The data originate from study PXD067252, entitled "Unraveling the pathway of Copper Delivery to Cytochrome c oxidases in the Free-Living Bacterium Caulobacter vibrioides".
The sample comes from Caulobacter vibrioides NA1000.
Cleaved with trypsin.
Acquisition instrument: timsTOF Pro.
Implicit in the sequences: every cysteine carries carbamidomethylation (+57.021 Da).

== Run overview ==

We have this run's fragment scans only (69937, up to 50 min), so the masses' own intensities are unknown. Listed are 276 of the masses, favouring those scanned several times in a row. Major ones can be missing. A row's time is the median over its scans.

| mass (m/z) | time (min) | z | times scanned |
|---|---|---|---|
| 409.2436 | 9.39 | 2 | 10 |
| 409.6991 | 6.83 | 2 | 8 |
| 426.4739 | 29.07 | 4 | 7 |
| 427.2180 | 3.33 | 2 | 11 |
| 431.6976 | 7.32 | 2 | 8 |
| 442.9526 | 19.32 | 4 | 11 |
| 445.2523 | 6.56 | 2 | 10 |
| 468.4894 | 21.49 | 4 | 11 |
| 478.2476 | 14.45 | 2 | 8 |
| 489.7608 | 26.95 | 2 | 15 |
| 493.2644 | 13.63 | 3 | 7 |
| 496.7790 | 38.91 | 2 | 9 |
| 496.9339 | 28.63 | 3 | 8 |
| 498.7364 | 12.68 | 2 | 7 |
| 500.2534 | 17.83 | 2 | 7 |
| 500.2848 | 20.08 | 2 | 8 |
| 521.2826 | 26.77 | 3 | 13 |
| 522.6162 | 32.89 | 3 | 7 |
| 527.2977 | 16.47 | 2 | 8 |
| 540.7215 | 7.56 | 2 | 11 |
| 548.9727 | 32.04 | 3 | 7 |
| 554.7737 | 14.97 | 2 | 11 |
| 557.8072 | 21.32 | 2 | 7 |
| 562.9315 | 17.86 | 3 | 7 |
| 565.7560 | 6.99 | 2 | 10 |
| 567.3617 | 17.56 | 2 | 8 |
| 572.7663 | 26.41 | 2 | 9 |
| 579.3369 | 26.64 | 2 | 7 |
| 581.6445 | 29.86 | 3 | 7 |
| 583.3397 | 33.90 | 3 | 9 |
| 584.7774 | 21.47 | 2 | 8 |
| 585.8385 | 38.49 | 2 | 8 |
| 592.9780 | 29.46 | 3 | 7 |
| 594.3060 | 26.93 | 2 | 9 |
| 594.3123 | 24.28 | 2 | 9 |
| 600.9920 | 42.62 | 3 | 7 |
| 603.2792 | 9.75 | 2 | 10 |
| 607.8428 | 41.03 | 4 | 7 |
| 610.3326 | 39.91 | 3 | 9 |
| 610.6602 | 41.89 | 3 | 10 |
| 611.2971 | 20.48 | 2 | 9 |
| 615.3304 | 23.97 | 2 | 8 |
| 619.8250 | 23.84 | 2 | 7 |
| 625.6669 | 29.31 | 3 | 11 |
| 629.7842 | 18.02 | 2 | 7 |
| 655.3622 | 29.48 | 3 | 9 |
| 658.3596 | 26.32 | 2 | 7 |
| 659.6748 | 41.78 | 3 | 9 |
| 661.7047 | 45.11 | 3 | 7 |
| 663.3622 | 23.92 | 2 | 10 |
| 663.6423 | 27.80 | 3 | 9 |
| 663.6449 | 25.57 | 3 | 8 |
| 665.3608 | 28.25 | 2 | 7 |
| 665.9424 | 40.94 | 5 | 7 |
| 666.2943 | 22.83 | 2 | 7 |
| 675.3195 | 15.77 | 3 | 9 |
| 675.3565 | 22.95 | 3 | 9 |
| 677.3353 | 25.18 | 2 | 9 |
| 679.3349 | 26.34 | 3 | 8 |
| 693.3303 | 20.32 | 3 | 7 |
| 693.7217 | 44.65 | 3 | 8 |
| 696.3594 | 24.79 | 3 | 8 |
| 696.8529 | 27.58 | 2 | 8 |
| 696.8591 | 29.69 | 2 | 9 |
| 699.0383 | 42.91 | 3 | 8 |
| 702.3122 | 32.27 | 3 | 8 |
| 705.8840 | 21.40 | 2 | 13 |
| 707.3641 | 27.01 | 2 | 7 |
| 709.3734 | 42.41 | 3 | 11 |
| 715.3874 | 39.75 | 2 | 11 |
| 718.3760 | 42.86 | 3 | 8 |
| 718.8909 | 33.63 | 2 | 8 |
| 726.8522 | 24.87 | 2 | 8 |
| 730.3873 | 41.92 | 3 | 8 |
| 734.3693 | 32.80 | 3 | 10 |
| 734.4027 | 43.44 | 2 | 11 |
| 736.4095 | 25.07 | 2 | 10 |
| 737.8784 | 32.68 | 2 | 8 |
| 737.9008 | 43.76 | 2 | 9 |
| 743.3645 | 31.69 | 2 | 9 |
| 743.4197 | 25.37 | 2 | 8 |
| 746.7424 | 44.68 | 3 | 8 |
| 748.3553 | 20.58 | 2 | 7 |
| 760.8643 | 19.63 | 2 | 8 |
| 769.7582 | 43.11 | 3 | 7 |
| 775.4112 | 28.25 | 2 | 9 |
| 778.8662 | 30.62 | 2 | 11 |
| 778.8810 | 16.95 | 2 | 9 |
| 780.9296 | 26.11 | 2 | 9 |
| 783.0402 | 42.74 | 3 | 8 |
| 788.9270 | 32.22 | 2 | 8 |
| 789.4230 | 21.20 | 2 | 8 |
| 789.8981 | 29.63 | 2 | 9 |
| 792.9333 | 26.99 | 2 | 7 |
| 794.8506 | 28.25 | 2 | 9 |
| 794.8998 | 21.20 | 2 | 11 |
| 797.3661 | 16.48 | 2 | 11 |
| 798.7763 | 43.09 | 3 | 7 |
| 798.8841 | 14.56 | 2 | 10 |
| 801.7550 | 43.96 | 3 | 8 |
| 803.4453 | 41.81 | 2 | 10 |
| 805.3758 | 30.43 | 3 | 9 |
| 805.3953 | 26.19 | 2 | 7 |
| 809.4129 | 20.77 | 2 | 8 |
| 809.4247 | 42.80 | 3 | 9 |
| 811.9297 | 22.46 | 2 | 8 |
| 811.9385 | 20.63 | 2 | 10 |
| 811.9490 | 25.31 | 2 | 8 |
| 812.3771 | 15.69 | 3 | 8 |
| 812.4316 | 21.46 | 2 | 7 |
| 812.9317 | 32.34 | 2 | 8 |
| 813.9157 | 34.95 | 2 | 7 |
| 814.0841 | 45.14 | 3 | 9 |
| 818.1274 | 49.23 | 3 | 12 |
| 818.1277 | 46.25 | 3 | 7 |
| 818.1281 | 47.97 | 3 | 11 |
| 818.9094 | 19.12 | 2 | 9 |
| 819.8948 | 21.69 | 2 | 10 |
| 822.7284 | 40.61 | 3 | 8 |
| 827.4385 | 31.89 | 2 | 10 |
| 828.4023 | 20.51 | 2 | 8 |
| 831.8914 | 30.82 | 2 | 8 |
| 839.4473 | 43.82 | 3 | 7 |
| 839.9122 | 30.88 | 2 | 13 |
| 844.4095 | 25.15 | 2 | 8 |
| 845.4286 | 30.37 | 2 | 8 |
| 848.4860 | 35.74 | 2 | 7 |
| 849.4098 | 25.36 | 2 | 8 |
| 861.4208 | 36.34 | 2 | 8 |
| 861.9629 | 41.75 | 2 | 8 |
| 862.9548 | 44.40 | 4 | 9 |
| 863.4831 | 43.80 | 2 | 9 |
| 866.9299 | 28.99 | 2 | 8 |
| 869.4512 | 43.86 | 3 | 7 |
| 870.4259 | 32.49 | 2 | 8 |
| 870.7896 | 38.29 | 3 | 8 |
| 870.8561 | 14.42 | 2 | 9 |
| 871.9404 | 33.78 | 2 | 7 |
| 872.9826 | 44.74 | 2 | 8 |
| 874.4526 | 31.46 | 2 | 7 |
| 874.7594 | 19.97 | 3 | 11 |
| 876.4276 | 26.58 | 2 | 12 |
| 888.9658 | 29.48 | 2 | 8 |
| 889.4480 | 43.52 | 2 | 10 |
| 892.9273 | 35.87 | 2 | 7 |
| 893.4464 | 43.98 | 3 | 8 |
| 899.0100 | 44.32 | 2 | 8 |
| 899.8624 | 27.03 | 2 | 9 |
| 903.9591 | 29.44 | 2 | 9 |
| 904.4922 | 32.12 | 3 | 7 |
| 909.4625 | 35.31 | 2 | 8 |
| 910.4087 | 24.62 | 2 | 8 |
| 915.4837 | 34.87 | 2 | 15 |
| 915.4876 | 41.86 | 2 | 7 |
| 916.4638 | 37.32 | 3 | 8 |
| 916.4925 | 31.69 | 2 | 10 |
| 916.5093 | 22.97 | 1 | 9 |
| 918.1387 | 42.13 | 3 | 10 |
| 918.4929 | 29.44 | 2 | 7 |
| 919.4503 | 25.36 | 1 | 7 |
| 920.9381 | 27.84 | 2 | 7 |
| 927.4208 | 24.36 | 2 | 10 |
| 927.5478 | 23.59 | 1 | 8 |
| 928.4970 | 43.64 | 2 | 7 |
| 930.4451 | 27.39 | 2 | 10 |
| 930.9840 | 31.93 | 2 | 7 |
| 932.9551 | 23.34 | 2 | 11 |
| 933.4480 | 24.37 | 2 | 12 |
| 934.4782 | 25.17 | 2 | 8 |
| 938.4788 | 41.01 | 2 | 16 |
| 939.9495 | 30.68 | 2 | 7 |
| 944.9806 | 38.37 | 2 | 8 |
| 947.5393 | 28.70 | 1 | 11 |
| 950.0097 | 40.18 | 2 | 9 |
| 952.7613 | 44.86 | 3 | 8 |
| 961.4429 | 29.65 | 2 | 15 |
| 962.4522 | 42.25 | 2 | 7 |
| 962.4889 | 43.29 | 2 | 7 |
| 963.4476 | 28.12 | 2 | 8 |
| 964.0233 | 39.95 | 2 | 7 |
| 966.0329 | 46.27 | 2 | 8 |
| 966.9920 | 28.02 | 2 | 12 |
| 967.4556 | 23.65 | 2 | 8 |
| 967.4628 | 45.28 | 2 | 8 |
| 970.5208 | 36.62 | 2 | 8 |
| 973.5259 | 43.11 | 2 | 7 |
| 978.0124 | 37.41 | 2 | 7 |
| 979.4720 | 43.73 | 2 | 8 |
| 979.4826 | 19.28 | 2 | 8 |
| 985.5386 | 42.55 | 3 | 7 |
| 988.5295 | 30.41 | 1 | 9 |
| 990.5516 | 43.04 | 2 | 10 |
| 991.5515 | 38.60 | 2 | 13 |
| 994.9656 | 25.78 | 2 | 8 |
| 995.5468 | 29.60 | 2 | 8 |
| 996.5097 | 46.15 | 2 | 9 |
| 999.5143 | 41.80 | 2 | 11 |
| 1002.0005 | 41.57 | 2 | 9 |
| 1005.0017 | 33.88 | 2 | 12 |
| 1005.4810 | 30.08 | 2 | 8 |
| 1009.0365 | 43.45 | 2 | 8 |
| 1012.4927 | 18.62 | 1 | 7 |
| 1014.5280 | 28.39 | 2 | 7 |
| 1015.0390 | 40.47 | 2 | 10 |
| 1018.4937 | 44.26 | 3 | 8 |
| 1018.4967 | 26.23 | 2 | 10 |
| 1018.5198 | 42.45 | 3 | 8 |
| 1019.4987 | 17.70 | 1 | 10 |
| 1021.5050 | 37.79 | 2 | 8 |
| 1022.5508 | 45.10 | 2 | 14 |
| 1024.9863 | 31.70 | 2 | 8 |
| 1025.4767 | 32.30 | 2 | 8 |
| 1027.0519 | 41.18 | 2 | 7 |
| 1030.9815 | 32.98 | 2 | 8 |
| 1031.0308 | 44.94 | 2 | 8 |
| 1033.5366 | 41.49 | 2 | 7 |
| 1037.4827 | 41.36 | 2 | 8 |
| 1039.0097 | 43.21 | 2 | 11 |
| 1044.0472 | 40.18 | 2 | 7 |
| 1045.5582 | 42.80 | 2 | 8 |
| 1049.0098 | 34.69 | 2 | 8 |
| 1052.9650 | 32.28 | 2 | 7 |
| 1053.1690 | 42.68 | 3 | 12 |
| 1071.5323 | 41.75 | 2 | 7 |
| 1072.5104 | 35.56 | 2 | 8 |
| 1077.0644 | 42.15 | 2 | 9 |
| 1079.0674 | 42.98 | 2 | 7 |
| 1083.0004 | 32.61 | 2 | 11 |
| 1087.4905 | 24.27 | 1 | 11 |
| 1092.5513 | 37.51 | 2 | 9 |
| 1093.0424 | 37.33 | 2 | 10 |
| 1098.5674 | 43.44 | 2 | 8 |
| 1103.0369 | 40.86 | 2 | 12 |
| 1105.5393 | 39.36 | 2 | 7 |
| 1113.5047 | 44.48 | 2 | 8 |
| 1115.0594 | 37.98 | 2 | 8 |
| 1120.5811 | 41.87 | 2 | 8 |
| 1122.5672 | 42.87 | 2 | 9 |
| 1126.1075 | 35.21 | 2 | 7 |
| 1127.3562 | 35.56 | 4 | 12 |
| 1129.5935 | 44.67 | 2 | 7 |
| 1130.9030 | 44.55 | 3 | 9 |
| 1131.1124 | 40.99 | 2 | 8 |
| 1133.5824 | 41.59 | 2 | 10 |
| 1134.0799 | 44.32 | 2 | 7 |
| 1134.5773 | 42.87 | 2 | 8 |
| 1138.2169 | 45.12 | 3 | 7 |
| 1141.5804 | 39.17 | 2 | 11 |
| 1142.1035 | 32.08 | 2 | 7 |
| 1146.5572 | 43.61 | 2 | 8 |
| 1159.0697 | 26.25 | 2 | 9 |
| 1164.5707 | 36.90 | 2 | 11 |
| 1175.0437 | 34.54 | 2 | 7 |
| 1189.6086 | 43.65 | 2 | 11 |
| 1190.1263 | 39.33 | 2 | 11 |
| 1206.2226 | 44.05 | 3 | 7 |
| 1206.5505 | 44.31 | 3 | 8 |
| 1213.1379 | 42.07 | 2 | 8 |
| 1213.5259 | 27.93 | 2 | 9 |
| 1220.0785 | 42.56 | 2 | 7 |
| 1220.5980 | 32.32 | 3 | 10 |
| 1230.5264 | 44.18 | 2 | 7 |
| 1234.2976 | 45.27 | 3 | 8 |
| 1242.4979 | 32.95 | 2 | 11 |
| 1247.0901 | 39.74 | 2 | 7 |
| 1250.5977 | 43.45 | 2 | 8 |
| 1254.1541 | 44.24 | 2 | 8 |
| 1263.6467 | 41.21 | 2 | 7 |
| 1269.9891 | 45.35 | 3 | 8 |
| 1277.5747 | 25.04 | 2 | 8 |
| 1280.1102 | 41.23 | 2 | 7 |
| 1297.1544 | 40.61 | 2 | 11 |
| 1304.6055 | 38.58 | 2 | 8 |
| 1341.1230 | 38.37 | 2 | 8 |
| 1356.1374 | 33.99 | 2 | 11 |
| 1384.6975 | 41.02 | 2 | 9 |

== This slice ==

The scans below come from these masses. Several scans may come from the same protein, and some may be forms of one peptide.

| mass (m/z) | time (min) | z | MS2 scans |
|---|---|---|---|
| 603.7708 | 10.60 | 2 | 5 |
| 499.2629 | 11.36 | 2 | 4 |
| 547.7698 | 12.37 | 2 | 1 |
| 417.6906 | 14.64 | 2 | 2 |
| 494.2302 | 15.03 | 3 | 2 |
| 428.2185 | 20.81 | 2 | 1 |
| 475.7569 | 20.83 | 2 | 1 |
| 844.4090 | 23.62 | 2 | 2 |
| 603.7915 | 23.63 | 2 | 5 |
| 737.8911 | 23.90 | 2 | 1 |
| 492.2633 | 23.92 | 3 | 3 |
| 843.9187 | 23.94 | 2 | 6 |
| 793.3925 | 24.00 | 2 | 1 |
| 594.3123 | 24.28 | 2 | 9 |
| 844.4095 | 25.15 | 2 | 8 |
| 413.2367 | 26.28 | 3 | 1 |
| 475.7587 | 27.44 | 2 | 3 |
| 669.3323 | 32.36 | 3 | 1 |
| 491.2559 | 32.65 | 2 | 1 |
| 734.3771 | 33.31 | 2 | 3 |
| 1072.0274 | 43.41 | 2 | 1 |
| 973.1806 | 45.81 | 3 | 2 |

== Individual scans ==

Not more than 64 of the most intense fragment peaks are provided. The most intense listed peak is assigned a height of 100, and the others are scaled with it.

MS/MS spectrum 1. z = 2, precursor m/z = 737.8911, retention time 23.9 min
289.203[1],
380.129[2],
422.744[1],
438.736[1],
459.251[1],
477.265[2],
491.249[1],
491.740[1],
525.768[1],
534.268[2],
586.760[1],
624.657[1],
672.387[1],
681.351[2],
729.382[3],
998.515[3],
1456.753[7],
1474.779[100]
Identified fragments: y5 (672.387), y8 (998.515), y11++ (681.351), b4 (477.265), y8-NH3++ (491.249), y9-H2O++ (534.268), parent-NH3++ (729.382), parent (1474.779)
Peptide matches:
- LIYSPNDNNRIR (prob. 90%)

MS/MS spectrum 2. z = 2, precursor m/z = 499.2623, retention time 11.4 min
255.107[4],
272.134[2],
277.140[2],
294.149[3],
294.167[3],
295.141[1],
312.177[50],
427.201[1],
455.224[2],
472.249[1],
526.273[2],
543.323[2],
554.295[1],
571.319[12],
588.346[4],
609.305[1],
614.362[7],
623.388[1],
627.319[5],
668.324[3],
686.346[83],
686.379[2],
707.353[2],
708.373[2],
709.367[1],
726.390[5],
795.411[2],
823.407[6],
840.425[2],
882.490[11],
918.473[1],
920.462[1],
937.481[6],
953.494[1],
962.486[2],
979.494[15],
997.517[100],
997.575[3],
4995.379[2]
Identified fragments: y2 (312.177), y3 (427.201), y4 (526.273), y5 (627.319), y6 (726.390), y7 (882.490), b2 (272.134), b4 (472.249), b5 (571.319), b6 (686.346), b7 (823.407), y2-H2O (294.167), y5-H2O (609.305), y6-H2O (708.373), y6-NH3 (709.367), b2-NH3 (255.107), b4-NH3 (455.224), b5-NH3 (554.295), a5 (543.323), a7 (795.411), parent (997.517)
Peptide matches:
- DRVTVDHR (prob. 99%)

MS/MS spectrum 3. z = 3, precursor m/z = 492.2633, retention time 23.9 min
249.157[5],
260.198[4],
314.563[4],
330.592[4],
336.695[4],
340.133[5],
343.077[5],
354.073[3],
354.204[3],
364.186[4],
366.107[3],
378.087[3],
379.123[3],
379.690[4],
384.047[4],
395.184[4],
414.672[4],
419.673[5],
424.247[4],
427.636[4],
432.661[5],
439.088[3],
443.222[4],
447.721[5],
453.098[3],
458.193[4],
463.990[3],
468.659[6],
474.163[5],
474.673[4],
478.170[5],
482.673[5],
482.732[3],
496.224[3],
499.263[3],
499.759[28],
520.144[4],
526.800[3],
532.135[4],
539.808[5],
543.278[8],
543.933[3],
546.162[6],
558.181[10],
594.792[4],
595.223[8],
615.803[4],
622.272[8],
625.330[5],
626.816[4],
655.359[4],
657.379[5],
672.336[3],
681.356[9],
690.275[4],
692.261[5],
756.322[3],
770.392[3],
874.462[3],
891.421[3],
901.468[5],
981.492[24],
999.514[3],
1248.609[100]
Identified fragments: y5++ (336.695), y7 (901.468), y8++ (499.759), y9++ (543.278), y10 (1248.609), y11++ (681.356), y5-NH3 (655.359), y6-NH3 (770.392), y8-NH3 (981.492), y10-H2O++ (615.803), y11-H2O++ (672.336), internal IYS (364.186)
Peptide matches:
- LIYSPNDNNRIR (prob. 99%)

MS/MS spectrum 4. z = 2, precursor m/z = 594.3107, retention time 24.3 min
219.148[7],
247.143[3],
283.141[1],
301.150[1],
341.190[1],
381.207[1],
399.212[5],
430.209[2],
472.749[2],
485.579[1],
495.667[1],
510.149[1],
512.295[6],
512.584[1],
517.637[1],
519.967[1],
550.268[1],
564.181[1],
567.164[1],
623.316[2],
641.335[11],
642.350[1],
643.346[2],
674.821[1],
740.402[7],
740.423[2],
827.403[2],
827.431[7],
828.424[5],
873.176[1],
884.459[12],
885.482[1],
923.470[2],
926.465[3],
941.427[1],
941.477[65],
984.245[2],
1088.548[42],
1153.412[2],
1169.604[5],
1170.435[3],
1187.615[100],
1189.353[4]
Identified fragments: y3 (399.212), y4 (512.295), y5 (641.335), y6 (740.402), y7 (827.431), y8 (884.459), y9 (941.477), y10 (1088.548), b2 (247.143), b9 (926.465), y5-H2O (623.316), y9-H2O (923.470), b5-H2O (430.209), a2 (219.148), parent (1187.615), internal GGSV (301.150)
Peptide matches:
- VFGGSVELHSR (prob. 99%)

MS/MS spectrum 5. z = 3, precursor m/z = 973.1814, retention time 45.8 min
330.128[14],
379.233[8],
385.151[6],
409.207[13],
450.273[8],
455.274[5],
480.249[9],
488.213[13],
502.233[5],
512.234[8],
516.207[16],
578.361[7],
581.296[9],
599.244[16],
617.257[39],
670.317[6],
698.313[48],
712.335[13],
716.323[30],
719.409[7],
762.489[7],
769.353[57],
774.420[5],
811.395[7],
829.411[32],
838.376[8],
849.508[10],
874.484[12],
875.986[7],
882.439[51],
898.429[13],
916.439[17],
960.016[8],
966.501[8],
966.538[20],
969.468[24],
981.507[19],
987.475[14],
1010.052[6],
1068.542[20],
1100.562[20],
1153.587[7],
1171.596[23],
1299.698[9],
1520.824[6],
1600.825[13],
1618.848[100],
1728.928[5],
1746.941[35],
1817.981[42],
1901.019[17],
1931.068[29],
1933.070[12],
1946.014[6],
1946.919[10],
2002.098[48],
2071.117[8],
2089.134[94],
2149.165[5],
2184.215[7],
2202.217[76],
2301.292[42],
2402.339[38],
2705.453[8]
Identified fragments: y3 (409.207), y4 (480.249), y5 (581.296), y6 (712.335), y7 (769.353), y8 (882.439), y9 (981.507), y10 (1068.542), y16 (1618.848), y17 (1746.941), y18 (1817.981), y19 (1931.068), y20 (2002.098), y21 (2089.134), y22 (2202.217), y23 (2301.292), y24 (2402.339), b3 (330.128), b4 (516.207), b5 (617.257), b6 (716.323), b7 (829.411), b8 (916.439), b9 (987.475), b10 (1100.562), b11 (1171.596), b12 (1299.698), b21 (2149.165), y16-H2O (1600.825), y17-H2O (1728.928), y21-H2O (2071.117), y22-H2O (2184.215), b5-H2O (599.244), b6-H2O (698.313), b7-H2O (811.395), b8-H2O (898.429), b9-H2O (969.468), b11-H2O (1153.587), b19-H2O++ (960.016), b20-NH3++ (1010.052), a4 (488.213), internal PPLA (379.233), internal PPLAA (450.273), internal VDWT (502.233)
Peptide matches:
- DVDWTVLSAIAKPPLAATSVIGMTAFDK (prob. 99%)

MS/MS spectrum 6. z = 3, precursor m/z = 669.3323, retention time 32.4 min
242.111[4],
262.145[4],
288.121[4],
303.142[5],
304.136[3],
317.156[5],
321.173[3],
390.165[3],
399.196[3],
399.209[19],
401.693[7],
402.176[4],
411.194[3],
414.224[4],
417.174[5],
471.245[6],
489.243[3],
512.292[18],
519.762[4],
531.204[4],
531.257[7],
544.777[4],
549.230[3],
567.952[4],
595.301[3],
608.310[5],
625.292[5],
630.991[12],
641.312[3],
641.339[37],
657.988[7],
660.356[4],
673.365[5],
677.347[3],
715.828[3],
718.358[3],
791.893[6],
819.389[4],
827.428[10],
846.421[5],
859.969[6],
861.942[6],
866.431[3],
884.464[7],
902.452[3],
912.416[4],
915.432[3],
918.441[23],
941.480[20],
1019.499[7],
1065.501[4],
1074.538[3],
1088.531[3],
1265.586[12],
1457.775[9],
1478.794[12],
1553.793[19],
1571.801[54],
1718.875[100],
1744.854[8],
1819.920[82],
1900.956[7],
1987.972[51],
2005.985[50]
Relative to scan 4, the neutral mass is about 818.37 Da heavier. Shared peaks include that scan's y3, y4, y5, y7, y8, y9 and y10. Shifted by that mass: that scan's b2 to 1065.501 (b9 here), b9 to 1744.854 (b16 here).
Identified fragments: y3 (399.209), y4 (512.292), y5 (641.339), y5++ (321.173), y7 (827.428), y7++ (414.224), y8 (884.464), y9 (941.480), y9++ (471.245), y10 (1088.531), y10++ (544.777), y13 (1457.775), y14 (1571.801), y15 (1718.875), y16 (1819.920), y17+++ (630.991), b3 (288.121), b5 (549.230), b7 (819.389), b8 (918.441), b9 (1065.501), b16 (1744.854), y8-H2O (866.431), y14-H2O (1553.793), b4-H2O (417.174), b12-NH3++ (625.292), parent (2005.985)
Peptide matches:
- DATFNNRVFGGSVELHSR (prob. 99%)

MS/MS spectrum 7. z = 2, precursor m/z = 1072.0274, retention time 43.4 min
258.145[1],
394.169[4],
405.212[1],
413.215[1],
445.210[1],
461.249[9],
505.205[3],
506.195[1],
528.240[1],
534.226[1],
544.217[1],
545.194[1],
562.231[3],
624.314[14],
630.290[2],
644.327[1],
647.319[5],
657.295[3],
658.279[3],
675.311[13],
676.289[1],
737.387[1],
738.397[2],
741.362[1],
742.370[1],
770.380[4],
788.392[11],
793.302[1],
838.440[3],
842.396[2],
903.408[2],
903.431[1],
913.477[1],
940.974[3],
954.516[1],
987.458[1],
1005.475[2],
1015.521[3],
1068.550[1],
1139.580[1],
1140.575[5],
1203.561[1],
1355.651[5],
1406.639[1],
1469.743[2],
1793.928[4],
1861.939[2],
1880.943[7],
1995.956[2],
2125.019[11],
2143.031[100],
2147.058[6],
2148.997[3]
Identified fragments: y3 (461.249), y4 (624.314), y5 (737.387), y6 (838.440), y8 (1068.550), y9 (1139.580), y11 (1355.651), y17 (1880.943), y17++ (940.974), y18 (1995.956), b5 (505.205), b6 (562.231), b7 (675.311), b8 (788.392), b9 (903.431), b14 (1406.639), y2-NH3 (258.145), b6-H2O (544.217), b6-NH3 (545.194), b7-H2O (657.295), b7-NH3 (658.279), b8-H2O (770.380), b10-NH3 (987.458), a7 (647.319), parent (2143.031)
Peptide matches:
- FDGGQGLIDTAQ(+0.98)TTLYWQK (prob. 80%)

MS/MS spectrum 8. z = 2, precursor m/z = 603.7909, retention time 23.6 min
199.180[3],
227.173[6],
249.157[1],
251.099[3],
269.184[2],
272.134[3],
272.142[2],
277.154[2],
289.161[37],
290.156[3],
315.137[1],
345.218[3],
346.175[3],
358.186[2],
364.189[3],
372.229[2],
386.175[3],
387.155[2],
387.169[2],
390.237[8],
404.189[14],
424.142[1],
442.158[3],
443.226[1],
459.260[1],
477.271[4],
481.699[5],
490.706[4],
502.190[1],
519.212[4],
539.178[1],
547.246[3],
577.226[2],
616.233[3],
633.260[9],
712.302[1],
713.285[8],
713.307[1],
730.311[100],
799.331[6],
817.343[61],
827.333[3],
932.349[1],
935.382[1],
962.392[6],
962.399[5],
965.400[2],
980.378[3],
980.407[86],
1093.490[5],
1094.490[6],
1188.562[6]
Relative to scan 1, the neutral mass is about 268.20 Da lighter. Shared peaks include that scan's b4. Shifted by that mass, divided by the ion's charge: scan 1's y5 to 404.189 (y3 here), y8 to 730.311 (y6 here), y11++ to 547.246 (y9++ here).
Identified fragments: y2 (289.161), y3 (404.189), y4 (519.212), y5 (633.260), y6 (730.311), y7 (817.343), y8 (980.407), y8++ (490.706), y9 (1093.490), y9++ (547.246), b2 (227.173), b3 (390.237), b4 (477.271), y2-NH3 (272.134), y3-H2O (386.175), y4-NH3 (502.190), y5-NH3 (616.233), y6-H2O (712.302), y6-NH3 (713.285), y7-H2O (799.331), y8-H2O (962.399), y8-H2O++ (481.699), b3-H2O (372.229), b4-H2O (459.260), a2 (199.180), internal IY (277.154), internal IYS-H2O (346.175), internal IYS (364.189), internal PNDN(+0.98) (442.158), y9 13C (1094.490)
Peptide matches:
- LIYSPNDN(+0.98)NR (prob. 98%)

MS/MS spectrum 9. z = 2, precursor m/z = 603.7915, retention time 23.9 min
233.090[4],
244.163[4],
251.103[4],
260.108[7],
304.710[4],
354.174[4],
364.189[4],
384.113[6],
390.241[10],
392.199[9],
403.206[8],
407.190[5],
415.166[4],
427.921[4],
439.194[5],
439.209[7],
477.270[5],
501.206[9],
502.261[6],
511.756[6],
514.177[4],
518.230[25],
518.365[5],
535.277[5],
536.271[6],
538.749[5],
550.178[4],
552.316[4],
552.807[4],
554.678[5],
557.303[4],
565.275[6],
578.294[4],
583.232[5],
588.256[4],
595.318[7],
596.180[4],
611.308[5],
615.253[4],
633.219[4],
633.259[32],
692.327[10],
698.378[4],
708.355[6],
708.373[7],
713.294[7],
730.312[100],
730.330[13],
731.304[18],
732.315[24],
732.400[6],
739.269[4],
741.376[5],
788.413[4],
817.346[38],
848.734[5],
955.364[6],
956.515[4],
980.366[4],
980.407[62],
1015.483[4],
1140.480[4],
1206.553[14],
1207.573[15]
The same precursor as scan 8 and at about the same time. A modification may sit on another residue here, which would move the fragments between the two sites. Recurring here: scan 8's b3, b4, y5, y6, y7 and y8.
Identified fragments: y3 (403.206), y4 (518.230), y5 (633.259), y6 (730.312), y7 (817.346), y8 (980.407), b3 (390.241), b4 (477.270), y4-NH3 (501.206), y5-H2O (615.253), y6-NH3 (713.294), internal YS (251.103), internal IYS (364.189)
Peptide matches:
- LIYSPN(+0.98)DNNR (prob. 99%)

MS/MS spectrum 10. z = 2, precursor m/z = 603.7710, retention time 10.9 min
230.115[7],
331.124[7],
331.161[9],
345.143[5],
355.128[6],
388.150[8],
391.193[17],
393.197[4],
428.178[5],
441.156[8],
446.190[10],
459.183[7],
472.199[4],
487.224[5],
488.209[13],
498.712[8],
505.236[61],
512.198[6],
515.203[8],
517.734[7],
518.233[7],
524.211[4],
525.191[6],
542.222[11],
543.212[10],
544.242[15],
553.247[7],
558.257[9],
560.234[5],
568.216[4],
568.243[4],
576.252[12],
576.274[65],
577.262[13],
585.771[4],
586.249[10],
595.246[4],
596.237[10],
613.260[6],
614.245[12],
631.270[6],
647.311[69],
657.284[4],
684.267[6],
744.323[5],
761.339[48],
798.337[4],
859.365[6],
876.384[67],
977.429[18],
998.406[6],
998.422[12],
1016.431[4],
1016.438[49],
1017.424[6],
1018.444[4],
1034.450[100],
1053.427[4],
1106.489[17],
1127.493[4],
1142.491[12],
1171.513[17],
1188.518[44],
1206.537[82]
Identified fragments: y3 (391.193), y4 (505.236), y5 (576.274), y6 (647.311), y8 (876.384), y9 (977.429), y10 (1034.450), y10++ (517.734), y11++ (553.247), b3 (230.115), b4 (331.161), b5 (446.190), b6 (560.234), b7 (631.270), y4-H2O (487.224), y4-NH3 (488.209), y5-H2O (558.257), y7-NH3 (744.323), y8-NH3 (859.365), y10-H2O (1016.438), y10-NH3 (1017.424), y11-H2O++ (544.242), b5-H2O (428.178), b6-H2O (542.222), b6-NH3 (543.212), b7-H2O (613.260), b7-NH3 (614.245), b9-H2O (798.337), parent (1206.537), internal TN(+0.98)N (331.124), internal AGTN(+0.98) (345.143), internal GTN(+0.98)N (388.150), y10++ 13C (518.233)
Peptide matches:
- TAGTN(+0.98)NAANTDR (prob. 98%)

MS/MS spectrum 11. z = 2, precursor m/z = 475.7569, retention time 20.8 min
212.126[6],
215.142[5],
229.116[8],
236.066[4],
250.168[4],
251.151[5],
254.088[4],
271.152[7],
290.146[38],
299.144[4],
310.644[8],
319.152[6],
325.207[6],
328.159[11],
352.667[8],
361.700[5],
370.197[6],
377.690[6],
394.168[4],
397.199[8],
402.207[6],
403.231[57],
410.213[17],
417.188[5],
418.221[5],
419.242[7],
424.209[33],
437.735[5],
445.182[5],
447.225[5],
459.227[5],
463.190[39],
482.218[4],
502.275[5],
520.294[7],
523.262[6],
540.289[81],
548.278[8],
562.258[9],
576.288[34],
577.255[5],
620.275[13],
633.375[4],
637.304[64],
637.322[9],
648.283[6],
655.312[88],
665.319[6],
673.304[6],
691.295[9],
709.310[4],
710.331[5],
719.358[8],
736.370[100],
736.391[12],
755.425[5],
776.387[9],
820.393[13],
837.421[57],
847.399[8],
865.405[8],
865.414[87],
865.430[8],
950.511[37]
Identified fragments: no assignments
Peptide matches: no peptide assigned

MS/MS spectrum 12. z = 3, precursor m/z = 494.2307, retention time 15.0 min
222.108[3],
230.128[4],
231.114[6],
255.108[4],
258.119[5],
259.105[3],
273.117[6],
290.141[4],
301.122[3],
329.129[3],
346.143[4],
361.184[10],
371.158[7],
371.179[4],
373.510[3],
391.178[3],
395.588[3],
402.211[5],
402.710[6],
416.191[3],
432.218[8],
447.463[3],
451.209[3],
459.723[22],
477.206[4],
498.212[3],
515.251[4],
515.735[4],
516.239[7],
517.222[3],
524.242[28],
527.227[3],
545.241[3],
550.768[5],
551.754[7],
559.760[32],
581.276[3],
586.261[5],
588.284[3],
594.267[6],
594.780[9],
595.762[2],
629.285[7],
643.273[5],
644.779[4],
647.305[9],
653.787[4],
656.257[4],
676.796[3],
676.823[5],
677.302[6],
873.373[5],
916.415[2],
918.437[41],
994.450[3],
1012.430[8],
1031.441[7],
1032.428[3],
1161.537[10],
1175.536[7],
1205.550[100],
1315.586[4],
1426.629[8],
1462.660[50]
Identified fragments: y2 (290.141), y3 (361.184), y4 (432.218), y6 (647.305), y7++ (402.211), y8 (918.437), y8++ (459.723), y9++ (524.242), y10++ (559.760), y10+++ (373.510), y11 (1205.550), y12++ (676.823), b12++ (653.787), y2-NH3 (273.117), y5-H2O (515.251), y5-NH3 (516.239), y8-NH3++ (451.209), y9-NH3++ (515.735), y10-H2O++ (550.768), y11-H2O++ (594.267), b2-H2O (258.119), b2-NH3 (259.105), b3-NH3 (346.143), b4-H2O (416.191), b5-H2O (545.241), b9-H2O (1031.441), b9-NH3 (1032.428), b10-H2O++ (551.754), b12-H2O++ (644.779)
Peptide matches:
- QFSAEDRNTAADR (prob. 99%)

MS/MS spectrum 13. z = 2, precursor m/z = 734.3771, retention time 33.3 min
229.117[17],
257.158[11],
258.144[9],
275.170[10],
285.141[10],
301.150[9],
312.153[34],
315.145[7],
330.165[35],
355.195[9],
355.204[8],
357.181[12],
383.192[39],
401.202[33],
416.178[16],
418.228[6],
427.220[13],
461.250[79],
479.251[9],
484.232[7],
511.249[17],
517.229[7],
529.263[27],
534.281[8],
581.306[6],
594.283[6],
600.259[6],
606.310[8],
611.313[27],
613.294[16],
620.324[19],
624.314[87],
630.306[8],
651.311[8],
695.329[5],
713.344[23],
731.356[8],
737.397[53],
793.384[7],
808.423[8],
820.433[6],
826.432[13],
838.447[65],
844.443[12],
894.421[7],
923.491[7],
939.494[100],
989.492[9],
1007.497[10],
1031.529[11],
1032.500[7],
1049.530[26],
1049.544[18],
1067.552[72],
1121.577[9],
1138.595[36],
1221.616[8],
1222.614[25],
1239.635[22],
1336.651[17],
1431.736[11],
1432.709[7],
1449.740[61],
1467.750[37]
Identified fragments: y2 (275.170), y3 (461.250), y4 (624.314), y5 (737.397), y6 (838.447), y7 (939.494), y8 (1067.552), y8++ (534.281), y9 (1138.595), y10 (1239.635), y10++ (620.324), b2 (229.117), b3 (330.165), b4 (401.202), b5 (529.263), b6 (630.306), b7 (731.356), b8 (844.443), b9 (1007.497), y2-NH3 (258.144), y6-H2O (820.433), y8-H2O (1049.544), y9-NH3 (1121.577), y10-H2O (1221.616), y10-NH3 (1222.614), y10-H2O++ (611.313), y11-H2O (1336.651), b3-H2O (312.153), b4-H2O (383.192), b5-H2O (511.249), b7-H2O (713.344), b8-H2O (826.432), b9-H2O (989.492), parent (1467.750), internal TAQ (301.150), internal WQ (315.145), internal DTAQ (416.178), internal TTLY (479.251)
Peptide matches:
- IDTAQTTLYWQK (prob. 99%)

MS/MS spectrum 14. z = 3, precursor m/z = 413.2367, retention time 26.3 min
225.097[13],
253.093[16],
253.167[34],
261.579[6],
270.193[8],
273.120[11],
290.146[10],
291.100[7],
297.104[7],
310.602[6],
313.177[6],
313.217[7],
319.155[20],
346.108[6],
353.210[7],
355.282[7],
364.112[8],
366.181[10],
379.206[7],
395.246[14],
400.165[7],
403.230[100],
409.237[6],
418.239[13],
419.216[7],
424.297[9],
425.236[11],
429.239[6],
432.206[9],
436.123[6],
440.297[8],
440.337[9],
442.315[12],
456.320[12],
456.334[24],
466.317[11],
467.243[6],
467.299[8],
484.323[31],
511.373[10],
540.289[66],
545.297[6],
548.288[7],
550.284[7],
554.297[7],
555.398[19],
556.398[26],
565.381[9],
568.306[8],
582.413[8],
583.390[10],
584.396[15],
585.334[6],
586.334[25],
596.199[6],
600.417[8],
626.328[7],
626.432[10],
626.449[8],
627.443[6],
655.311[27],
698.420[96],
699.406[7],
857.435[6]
Identified fragments: y2 (290.146), y3 (403.230), y4 (540.289), y5 (655.311), b2 (270.193), b4 (484.323), b5 (583.390), b6 (698.420), b7++ (418.239), y2-NH3 (273.120), y5-H2O++ (319.155), y7-H2O++ (419.216), y9-NH3++ (554.297), b2-NH3 (253.167), b4-H2O (466.317), b4-NH3 (467.299), b5-H2O (565.381), b7-H2O++ (409.237), a3 (355.282), a5 (555.398), internal DH-CO (225.097), internal DH (253.093)
Peptide matches:
- IRLTVDHLDR (prob. 99%)

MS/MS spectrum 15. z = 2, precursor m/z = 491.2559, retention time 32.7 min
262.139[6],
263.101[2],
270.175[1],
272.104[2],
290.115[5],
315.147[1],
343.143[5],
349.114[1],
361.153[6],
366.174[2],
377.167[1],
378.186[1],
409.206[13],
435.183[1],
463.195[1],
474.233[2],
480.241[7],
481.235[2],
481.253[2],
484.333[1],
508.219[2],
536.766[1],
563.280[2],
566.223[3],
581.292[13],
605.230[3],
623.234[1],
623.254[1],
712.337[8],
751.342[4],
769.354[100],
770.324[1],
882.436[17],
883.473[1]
Against scan 5, this peptide measures about 1936.03 Da lighter. Recurring here: scan 5's y3, y4, y5, y6, y7 and y8.
Identified fragments: y2 (262.139), y3 (409.206), y4 (480.241), y5 (581.292), y6 (712.337), y7 (769.354), y8 (882.436), y5-H2O (563.280), y7-H2O (751.342), internal FD (263.101), internal GMT-H2O (272.104), internal GMT (290.115), internal GMTA (361.153), internal TAFD (435.183)
Peptide matches:
- VIGMTAFDK (prob. 99%)

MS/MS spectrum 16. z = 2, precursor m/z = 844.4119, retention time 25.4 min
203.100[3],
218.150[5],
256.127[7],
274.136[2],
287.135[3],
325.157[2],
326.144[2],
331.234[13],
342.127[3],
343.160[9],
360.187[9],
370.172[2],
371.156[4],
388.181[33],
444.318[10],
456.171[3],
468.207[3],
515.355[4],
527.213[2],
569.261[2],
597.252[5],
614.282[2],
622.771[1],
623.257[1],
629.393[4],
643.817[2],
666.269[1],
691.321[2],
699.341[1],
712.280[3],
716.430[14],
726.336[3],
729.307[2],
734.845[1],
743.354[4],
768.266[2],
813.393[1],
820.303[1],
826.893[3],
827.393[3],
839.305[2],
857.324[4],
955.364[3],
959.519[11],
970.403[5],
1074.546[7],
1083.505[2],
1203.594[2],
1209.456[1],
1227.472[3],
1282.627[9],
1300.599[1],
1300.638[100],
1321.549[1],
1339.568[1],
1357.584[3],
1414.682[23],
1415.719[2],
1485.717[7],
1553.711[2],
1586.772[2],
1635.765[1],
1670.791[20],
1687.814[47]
Identified fragments: y2 (218.150), y3 (331.234), y4 (444.318), y5 (515.355), y6 (629.393), y7 (716.430), y9 (959.519), y10 (1074.546), y11 (1203.594), y12 (1300.638), y13 (1414.682), y14 (1485.717), y14++ (743.354), y15 (1586.772), b2 (203.100), b3 (274.136), b4 (388.181), b6 (614.282), b7 (729.307), b13 (1357.584), y12-H2O (1282.627), y13-NH3++ (699.341), y14-NH3++ (734.845), b3-H2O (256.127), b4-H2O (370.172), b4-NH3 (371.156), b5-NH3 (468.207), b6-NH3 (597.252), b7-NH3 (712.280), b9-NH3 (955.364), b12-NH3 (1227.472), b13-H2O (1339.568), a4 (360.187), parent (1687.814), internal TAN (287.135), internal PED (342.127), internal NPED (456.171)
Peptide matches:
- TTANPEDNQ(+0.98)SNAILAK (prob. 65%)
- TTANPEDN(+0.98)QSNAILAK (prob. 35%)

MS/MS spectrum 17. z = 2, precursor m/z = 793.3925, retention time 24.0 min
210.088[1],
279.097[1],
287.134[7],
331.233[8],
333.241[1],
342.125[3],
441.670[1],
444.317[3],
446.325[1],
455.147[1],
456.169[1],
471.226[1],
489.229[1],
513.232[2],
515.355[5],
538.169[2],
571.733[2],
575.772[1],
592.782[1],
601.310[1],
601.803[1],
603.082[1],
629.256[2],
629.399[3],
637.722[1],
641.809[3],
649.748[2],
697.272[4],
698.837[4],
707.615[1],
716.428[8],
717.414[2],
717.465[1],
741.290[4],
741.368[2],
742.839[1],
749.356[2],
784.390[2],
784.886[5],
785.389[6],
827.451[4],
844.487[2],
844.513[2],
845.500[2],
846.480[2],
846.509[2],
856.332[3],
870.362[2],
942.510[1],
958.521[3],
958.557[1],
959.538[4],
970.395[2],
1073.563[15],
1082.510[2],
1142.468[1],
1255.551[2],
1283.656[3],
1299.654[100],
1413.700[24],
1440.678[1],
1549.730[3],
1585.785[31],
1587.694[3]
Identified fragments: y3 (331.233), y4 (444.317), y5 (515.355), y6 (629.399), y7 (716.428), y8 (844.487), y9 (958.521), y10 (1073.563), y11++ (601.803), y12 (1299.654), y13 (1413.700), b3 (287.134), b5 (513.232), b8 (870.362), b11 (1142.468), b12 (1255.551), y8-NH3 (827.451), y12-NH3++ (641.809), y13-NH3++ (698.837), parent-H2O++ (784.390), parent-NH3++ (784.886), parent (1585.785), internal NPED (456.169), parent-NH3++ 13C (785.389)
Peptide matches:
- TANPEDNQSNAILAK (prob. 99%)

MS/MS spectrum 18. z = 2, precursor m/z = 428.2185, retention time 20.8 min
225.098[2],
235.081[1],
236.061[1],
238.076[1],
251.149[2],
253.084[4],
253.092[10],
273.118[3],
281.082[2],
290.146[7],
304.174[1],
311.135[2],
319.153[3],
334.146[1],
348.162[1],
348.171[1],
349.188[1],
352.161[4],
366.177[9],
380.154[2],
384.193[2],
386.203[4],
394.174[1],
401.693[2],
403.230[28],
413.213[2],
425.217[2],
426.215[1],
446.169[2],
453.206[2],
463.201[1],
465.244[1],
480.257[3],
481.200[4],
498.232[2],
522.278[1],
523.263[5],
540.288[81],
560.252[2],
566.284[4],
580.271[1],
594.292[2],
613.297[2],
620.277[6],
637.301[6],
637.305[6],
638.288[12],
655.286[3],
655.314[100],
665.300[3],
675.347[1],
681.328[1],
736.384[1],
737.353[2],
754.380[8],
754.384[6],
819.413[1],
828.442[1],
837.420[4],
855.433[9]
Relative to scan 14, the neutral mass is about 382.27 Da lighter. Recurring here: scan 14's y2, y3, y4 and y5.
Identified fragments: y2 (290.146), y3 (403.230), y4 (540.288), y5 (655.314), y6 (754.384), b4 (453.206), b5 (566.284), b6 (681.328), y2-NH3 (273.118), y3-NH3 (386.203), y4-H2O (522.278), y4-NH3 (523.263), y5-H2O (637.305), y5-NH3 (638.288), y5-H2O++ (319.153), y6-H2O (736.384), y6-NH3 (737.353), a4 (425.217), parent (855.433), internal DH-CO (225.098), internal HL (251.149), internal DH (253.092), internal VDH (352.161), internal DHL (366.177), internal VDHL (465.244)
Peptide matches:
- TVDHLDR (prob. 99%)

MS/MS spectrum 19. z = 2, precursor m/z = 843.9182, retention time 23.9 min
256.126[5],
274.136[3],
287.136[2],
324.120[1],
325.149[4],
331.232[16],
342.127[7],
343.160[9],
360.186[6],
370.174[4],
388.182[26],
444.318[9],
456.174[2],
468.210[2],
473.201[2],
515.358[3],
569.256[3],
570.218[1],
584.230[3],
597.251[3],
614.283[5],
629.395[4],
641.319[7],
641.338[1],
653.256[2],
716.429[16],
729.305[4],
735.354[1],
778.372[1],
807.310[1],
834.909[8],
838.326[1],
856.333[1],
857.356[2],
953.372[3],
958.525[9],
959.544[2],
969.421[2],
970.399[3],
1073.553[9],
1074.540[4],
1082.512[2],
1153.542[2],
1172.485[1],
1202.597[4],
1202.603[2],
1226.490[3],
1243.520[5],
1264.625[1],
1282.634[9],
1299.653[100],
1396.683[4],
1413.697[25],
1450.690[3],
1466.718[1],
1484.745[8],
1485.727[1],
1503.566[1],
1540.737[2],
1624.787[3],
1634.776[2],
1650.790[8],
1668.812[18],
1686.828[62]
Relative to scan 17, the neutral mass is about 101.05 Da heavier. Recurring here: scan 17's y4, y5, y6, y7, y9, y10, y12 and y13. Moved by the same mass: that scan's b3 to 388.182 (b4 here), b5 to 614.283 (b6 here), b11 to 1243.520 (b12 here).
Identified fragments: y3 (331.232), y4 (444.318), y5 (515.358), y6 (629.395), y7 (716.429), y9 (958.525), y10 (1073.553), y11 (1202.603), y12 (1299.653), y13 (1413.697), y14 (1484.745), b3 (274.136), b4 (388.182), b6 (614.283), b7 (729.305), b11 (1172.485), b12 (1243.520), b15 (1540.737), y12-NH3 (1282.634), y12-H2O++ (641.319), y13-NH3 (1396.683), y14-H2O (1466.718), b3-H2O (256.126), b4-H2O (370.174), b5-NH3 (468.210), b6-NH3 (597.251), b12-NH3 (1226.490), a4 (360.186), parent-H2O++ (834.909), parent (1686.828), internal TAN (287.136), internal PED-H2O (324.120), internal PED (342.127), internal NPED (456.174), internal PEDNQ (584.230)
Peptide matches:
- TTANPEDNQSNAILAK (prob. 99%)

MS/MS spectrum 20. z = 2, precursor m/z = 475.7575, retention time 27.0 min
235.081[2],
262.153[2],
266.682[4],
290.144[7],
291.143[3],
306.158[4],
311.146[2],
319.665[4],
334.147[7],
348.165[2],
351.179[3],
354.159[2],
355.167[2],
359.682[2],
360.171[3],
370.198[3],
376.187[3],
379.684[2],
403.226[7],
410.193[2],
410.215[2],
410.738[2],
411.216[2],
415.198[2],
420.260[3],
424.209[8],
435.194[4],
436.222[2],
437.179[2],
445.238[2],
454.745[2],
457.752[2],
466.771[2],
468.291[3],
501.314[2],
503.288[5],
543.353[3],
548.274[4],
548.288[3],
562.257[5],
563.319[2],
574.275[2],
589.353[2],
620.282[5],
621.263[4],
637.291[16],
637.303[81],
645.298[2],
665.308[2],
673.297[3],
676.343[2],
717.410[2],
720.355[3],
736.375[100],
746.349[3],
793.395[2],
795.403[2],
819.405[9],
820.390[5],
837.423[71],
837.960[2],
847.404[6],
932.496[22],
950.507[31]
Against scan 18, this peptide measures about 95.08 Da heavier. Shared peaks include scan 18's y2 and y3. Shifted by that mass: that scan's b4 to 548.288 (b5 here).
Identified fragments: y2 (290.144), y3 (403.226), y5 (637.303), y6 (736.375), y7 (837.423), b4 (411.216), b5 (548.288), y5-NH3 (620.282), y6-H2O++ (359.682), y6-NH3++ (360.171), y7-H2O (819.405), y7-NH3 (820.390), y7-H2O++ (410.215), parent (950.507), internal D(-18.01)H (235.081), internal VD(-18.01)H (334.147), internal D(-18.01)HL (348.165), internal TVD(-18.01)H (435.194)
Peptide matches:
- LTVD(-18.01)HLDR (prob. 90%)

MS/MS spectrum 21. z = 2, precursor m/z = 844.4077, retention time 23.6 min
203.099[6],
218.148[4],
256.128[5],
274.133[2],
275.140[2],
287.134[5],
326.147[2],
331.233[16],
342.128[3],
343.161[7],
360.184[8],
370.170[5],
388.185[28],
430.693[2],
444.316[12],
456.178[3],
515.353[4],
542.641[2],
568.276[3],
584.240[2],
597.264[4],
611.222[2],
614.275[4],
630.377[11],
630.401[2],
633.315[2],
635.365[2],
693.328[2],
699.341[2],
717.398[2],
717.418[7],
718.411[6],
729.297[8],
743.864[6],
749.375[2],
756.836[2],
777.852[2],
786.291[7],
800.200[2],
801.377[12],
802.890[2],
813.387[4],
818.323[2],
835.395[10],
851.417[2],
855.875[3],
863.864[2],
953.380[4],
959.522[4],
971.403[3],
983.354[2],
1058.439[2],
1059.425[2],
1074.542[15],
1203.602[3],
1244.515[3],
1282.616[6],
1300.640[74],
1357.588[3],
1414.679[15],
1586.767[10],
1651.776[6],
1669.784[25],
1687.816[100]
Against scan 19, the neutral mass is about 0.98 Da heavier. Recurring here: scan 19's b4, b6, b7, y3, y4 and y5. Shifted by that mass: that scan's b12 to 1244.515, y6 to 630.377, y7 to 717.418, y9 to 959.522, y10 to 1074.542.
Identified fragments: y2 (218.148), y3 (331.233), y4 (444.316), y5 (515.353), y6 (630.377), y7 (717.418), y9 (959.522), y10 (1074.542), y11 (1203.602), y12 (1300.640), y13 (1414.679), y15 (1586.767), b2 (203.099), b4 (388.185), b6 (614.275), b7 (729.297), b9 (971.403), b10 (1058.439), b12 (1244.515), b13 (1357.588), y12-H2O (1282.616), y13-NH3++ (699.341), b3-H2O (256.128), b4-H2O (370.170), b9-H2O (953.380), parent-H2O++ (835.395), parent (1687.816), internal TAN (287.134), internal PED (342.128)
Peptide matches:
- TTANPEDNQSN(+0.98)AILAK (prob. 99%)

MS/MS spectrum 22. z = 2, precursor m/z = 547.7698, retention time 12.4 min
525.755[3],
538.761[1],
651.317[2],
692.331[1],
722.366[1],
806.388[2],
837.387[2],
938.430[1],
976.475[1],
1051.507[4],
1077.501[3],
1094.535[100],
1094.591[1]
Identified fragments: y5 (651.317), y6 (722.366), y7 (837.387), b6 (692.331), b7 (806.388), y8-NH3 (976.475), parent-H2O++ (538.761), parent (1094.535)
Peptide matches:
- TRDATFNNR (prob. 90%)

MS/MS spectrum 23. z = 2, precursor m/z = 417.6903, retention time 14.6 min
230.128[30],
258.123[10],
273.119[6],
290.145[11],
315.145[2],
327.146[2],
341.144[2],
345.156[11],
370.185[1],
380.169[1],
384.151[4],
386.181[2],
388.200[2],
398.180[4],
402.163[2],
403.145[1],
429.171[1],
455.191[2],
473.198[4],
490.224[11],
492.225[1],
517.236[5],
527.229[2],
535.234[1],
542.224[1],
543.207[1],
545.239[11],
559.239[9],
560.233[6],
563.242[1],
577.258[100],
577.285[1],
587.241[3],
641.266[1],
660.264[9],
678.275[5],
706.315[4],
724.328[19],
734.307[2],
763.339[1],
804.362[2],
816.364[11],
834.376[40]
Identified fragments: no assignments
Peptide matches: unknown

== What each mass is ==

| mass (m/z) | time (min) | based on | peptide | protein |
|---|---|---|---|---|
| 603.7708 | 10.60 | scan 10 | TAGTN(+0.98)NAANTDR | hutA |
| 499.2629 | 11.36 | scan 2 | DRVTVDHR | hutA |
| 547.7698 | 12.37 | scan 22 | TRDATFNNR | hutA |
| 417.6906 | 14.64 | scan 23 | unassigned | - |
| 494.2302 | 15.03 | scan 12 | QFSAEDRNTAADR | hutA |
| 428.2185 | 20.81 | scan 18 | TVDHLDR | hutA |
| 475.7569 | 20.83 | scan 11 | unassigned | - |
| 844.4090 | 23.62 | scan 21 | TTANPEDNQSN(+0.98)AILAK | hutA |
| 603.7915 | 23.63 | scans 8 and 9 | LIYSPN(+0.98)DNNR | hutA |
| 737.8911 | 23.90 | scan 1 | LIYSPNDNNRIR | hutA |
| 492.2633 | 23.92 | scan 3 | LIYSPNDNNRIR | hutA |
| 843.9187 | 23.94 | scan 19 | TTANPEDNQSNAILAK | hutA |
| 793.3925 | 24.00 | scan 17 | TANPEDNQSNAILAK | hutA |
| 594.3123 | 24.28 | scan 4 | VFGGSVELHSR | hutA |
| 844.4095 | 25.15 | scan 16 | TTANPEDNQ(+0.98)SNAILAK (site uncertain) | hutA |
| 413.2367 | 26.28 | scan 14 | IRLTVDHLDR | hutA |
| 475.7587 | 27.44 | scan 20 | LTVD(-18.01)HLDR | hutA |
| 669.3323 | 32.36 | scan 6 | DATFNNRVFGGSVELHSR | hutA |
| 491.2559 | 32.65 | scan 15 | VIGMTAFDK | hutA |
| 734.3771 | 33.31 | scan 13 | IDTAQTTLYWQK | hutA |
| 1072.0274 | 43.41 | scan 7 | FDGGQGLIDTAQ(+0.98)TTLYWQK (uncertain) | hutA, if the peptide is right |
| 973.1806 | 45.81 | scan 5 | DVDWTVLSAIAKPPLAATSVIGMTAFDK | hutA |

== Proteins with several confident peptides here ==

- Scans 1, 2, 3, 4, 5, 6, 8, 9, 10, 12, 13, 14, 15, 16, 17, 18, 19, 20, 21 and 22: 16 peptides of TonB-dependent outer membrane channel HutA (hutA, A0A0H3CA06). These scans cover residues 232-307, 311-318, 326-337 and 342-374 of its 733 residues. Scan 7 may belong here too.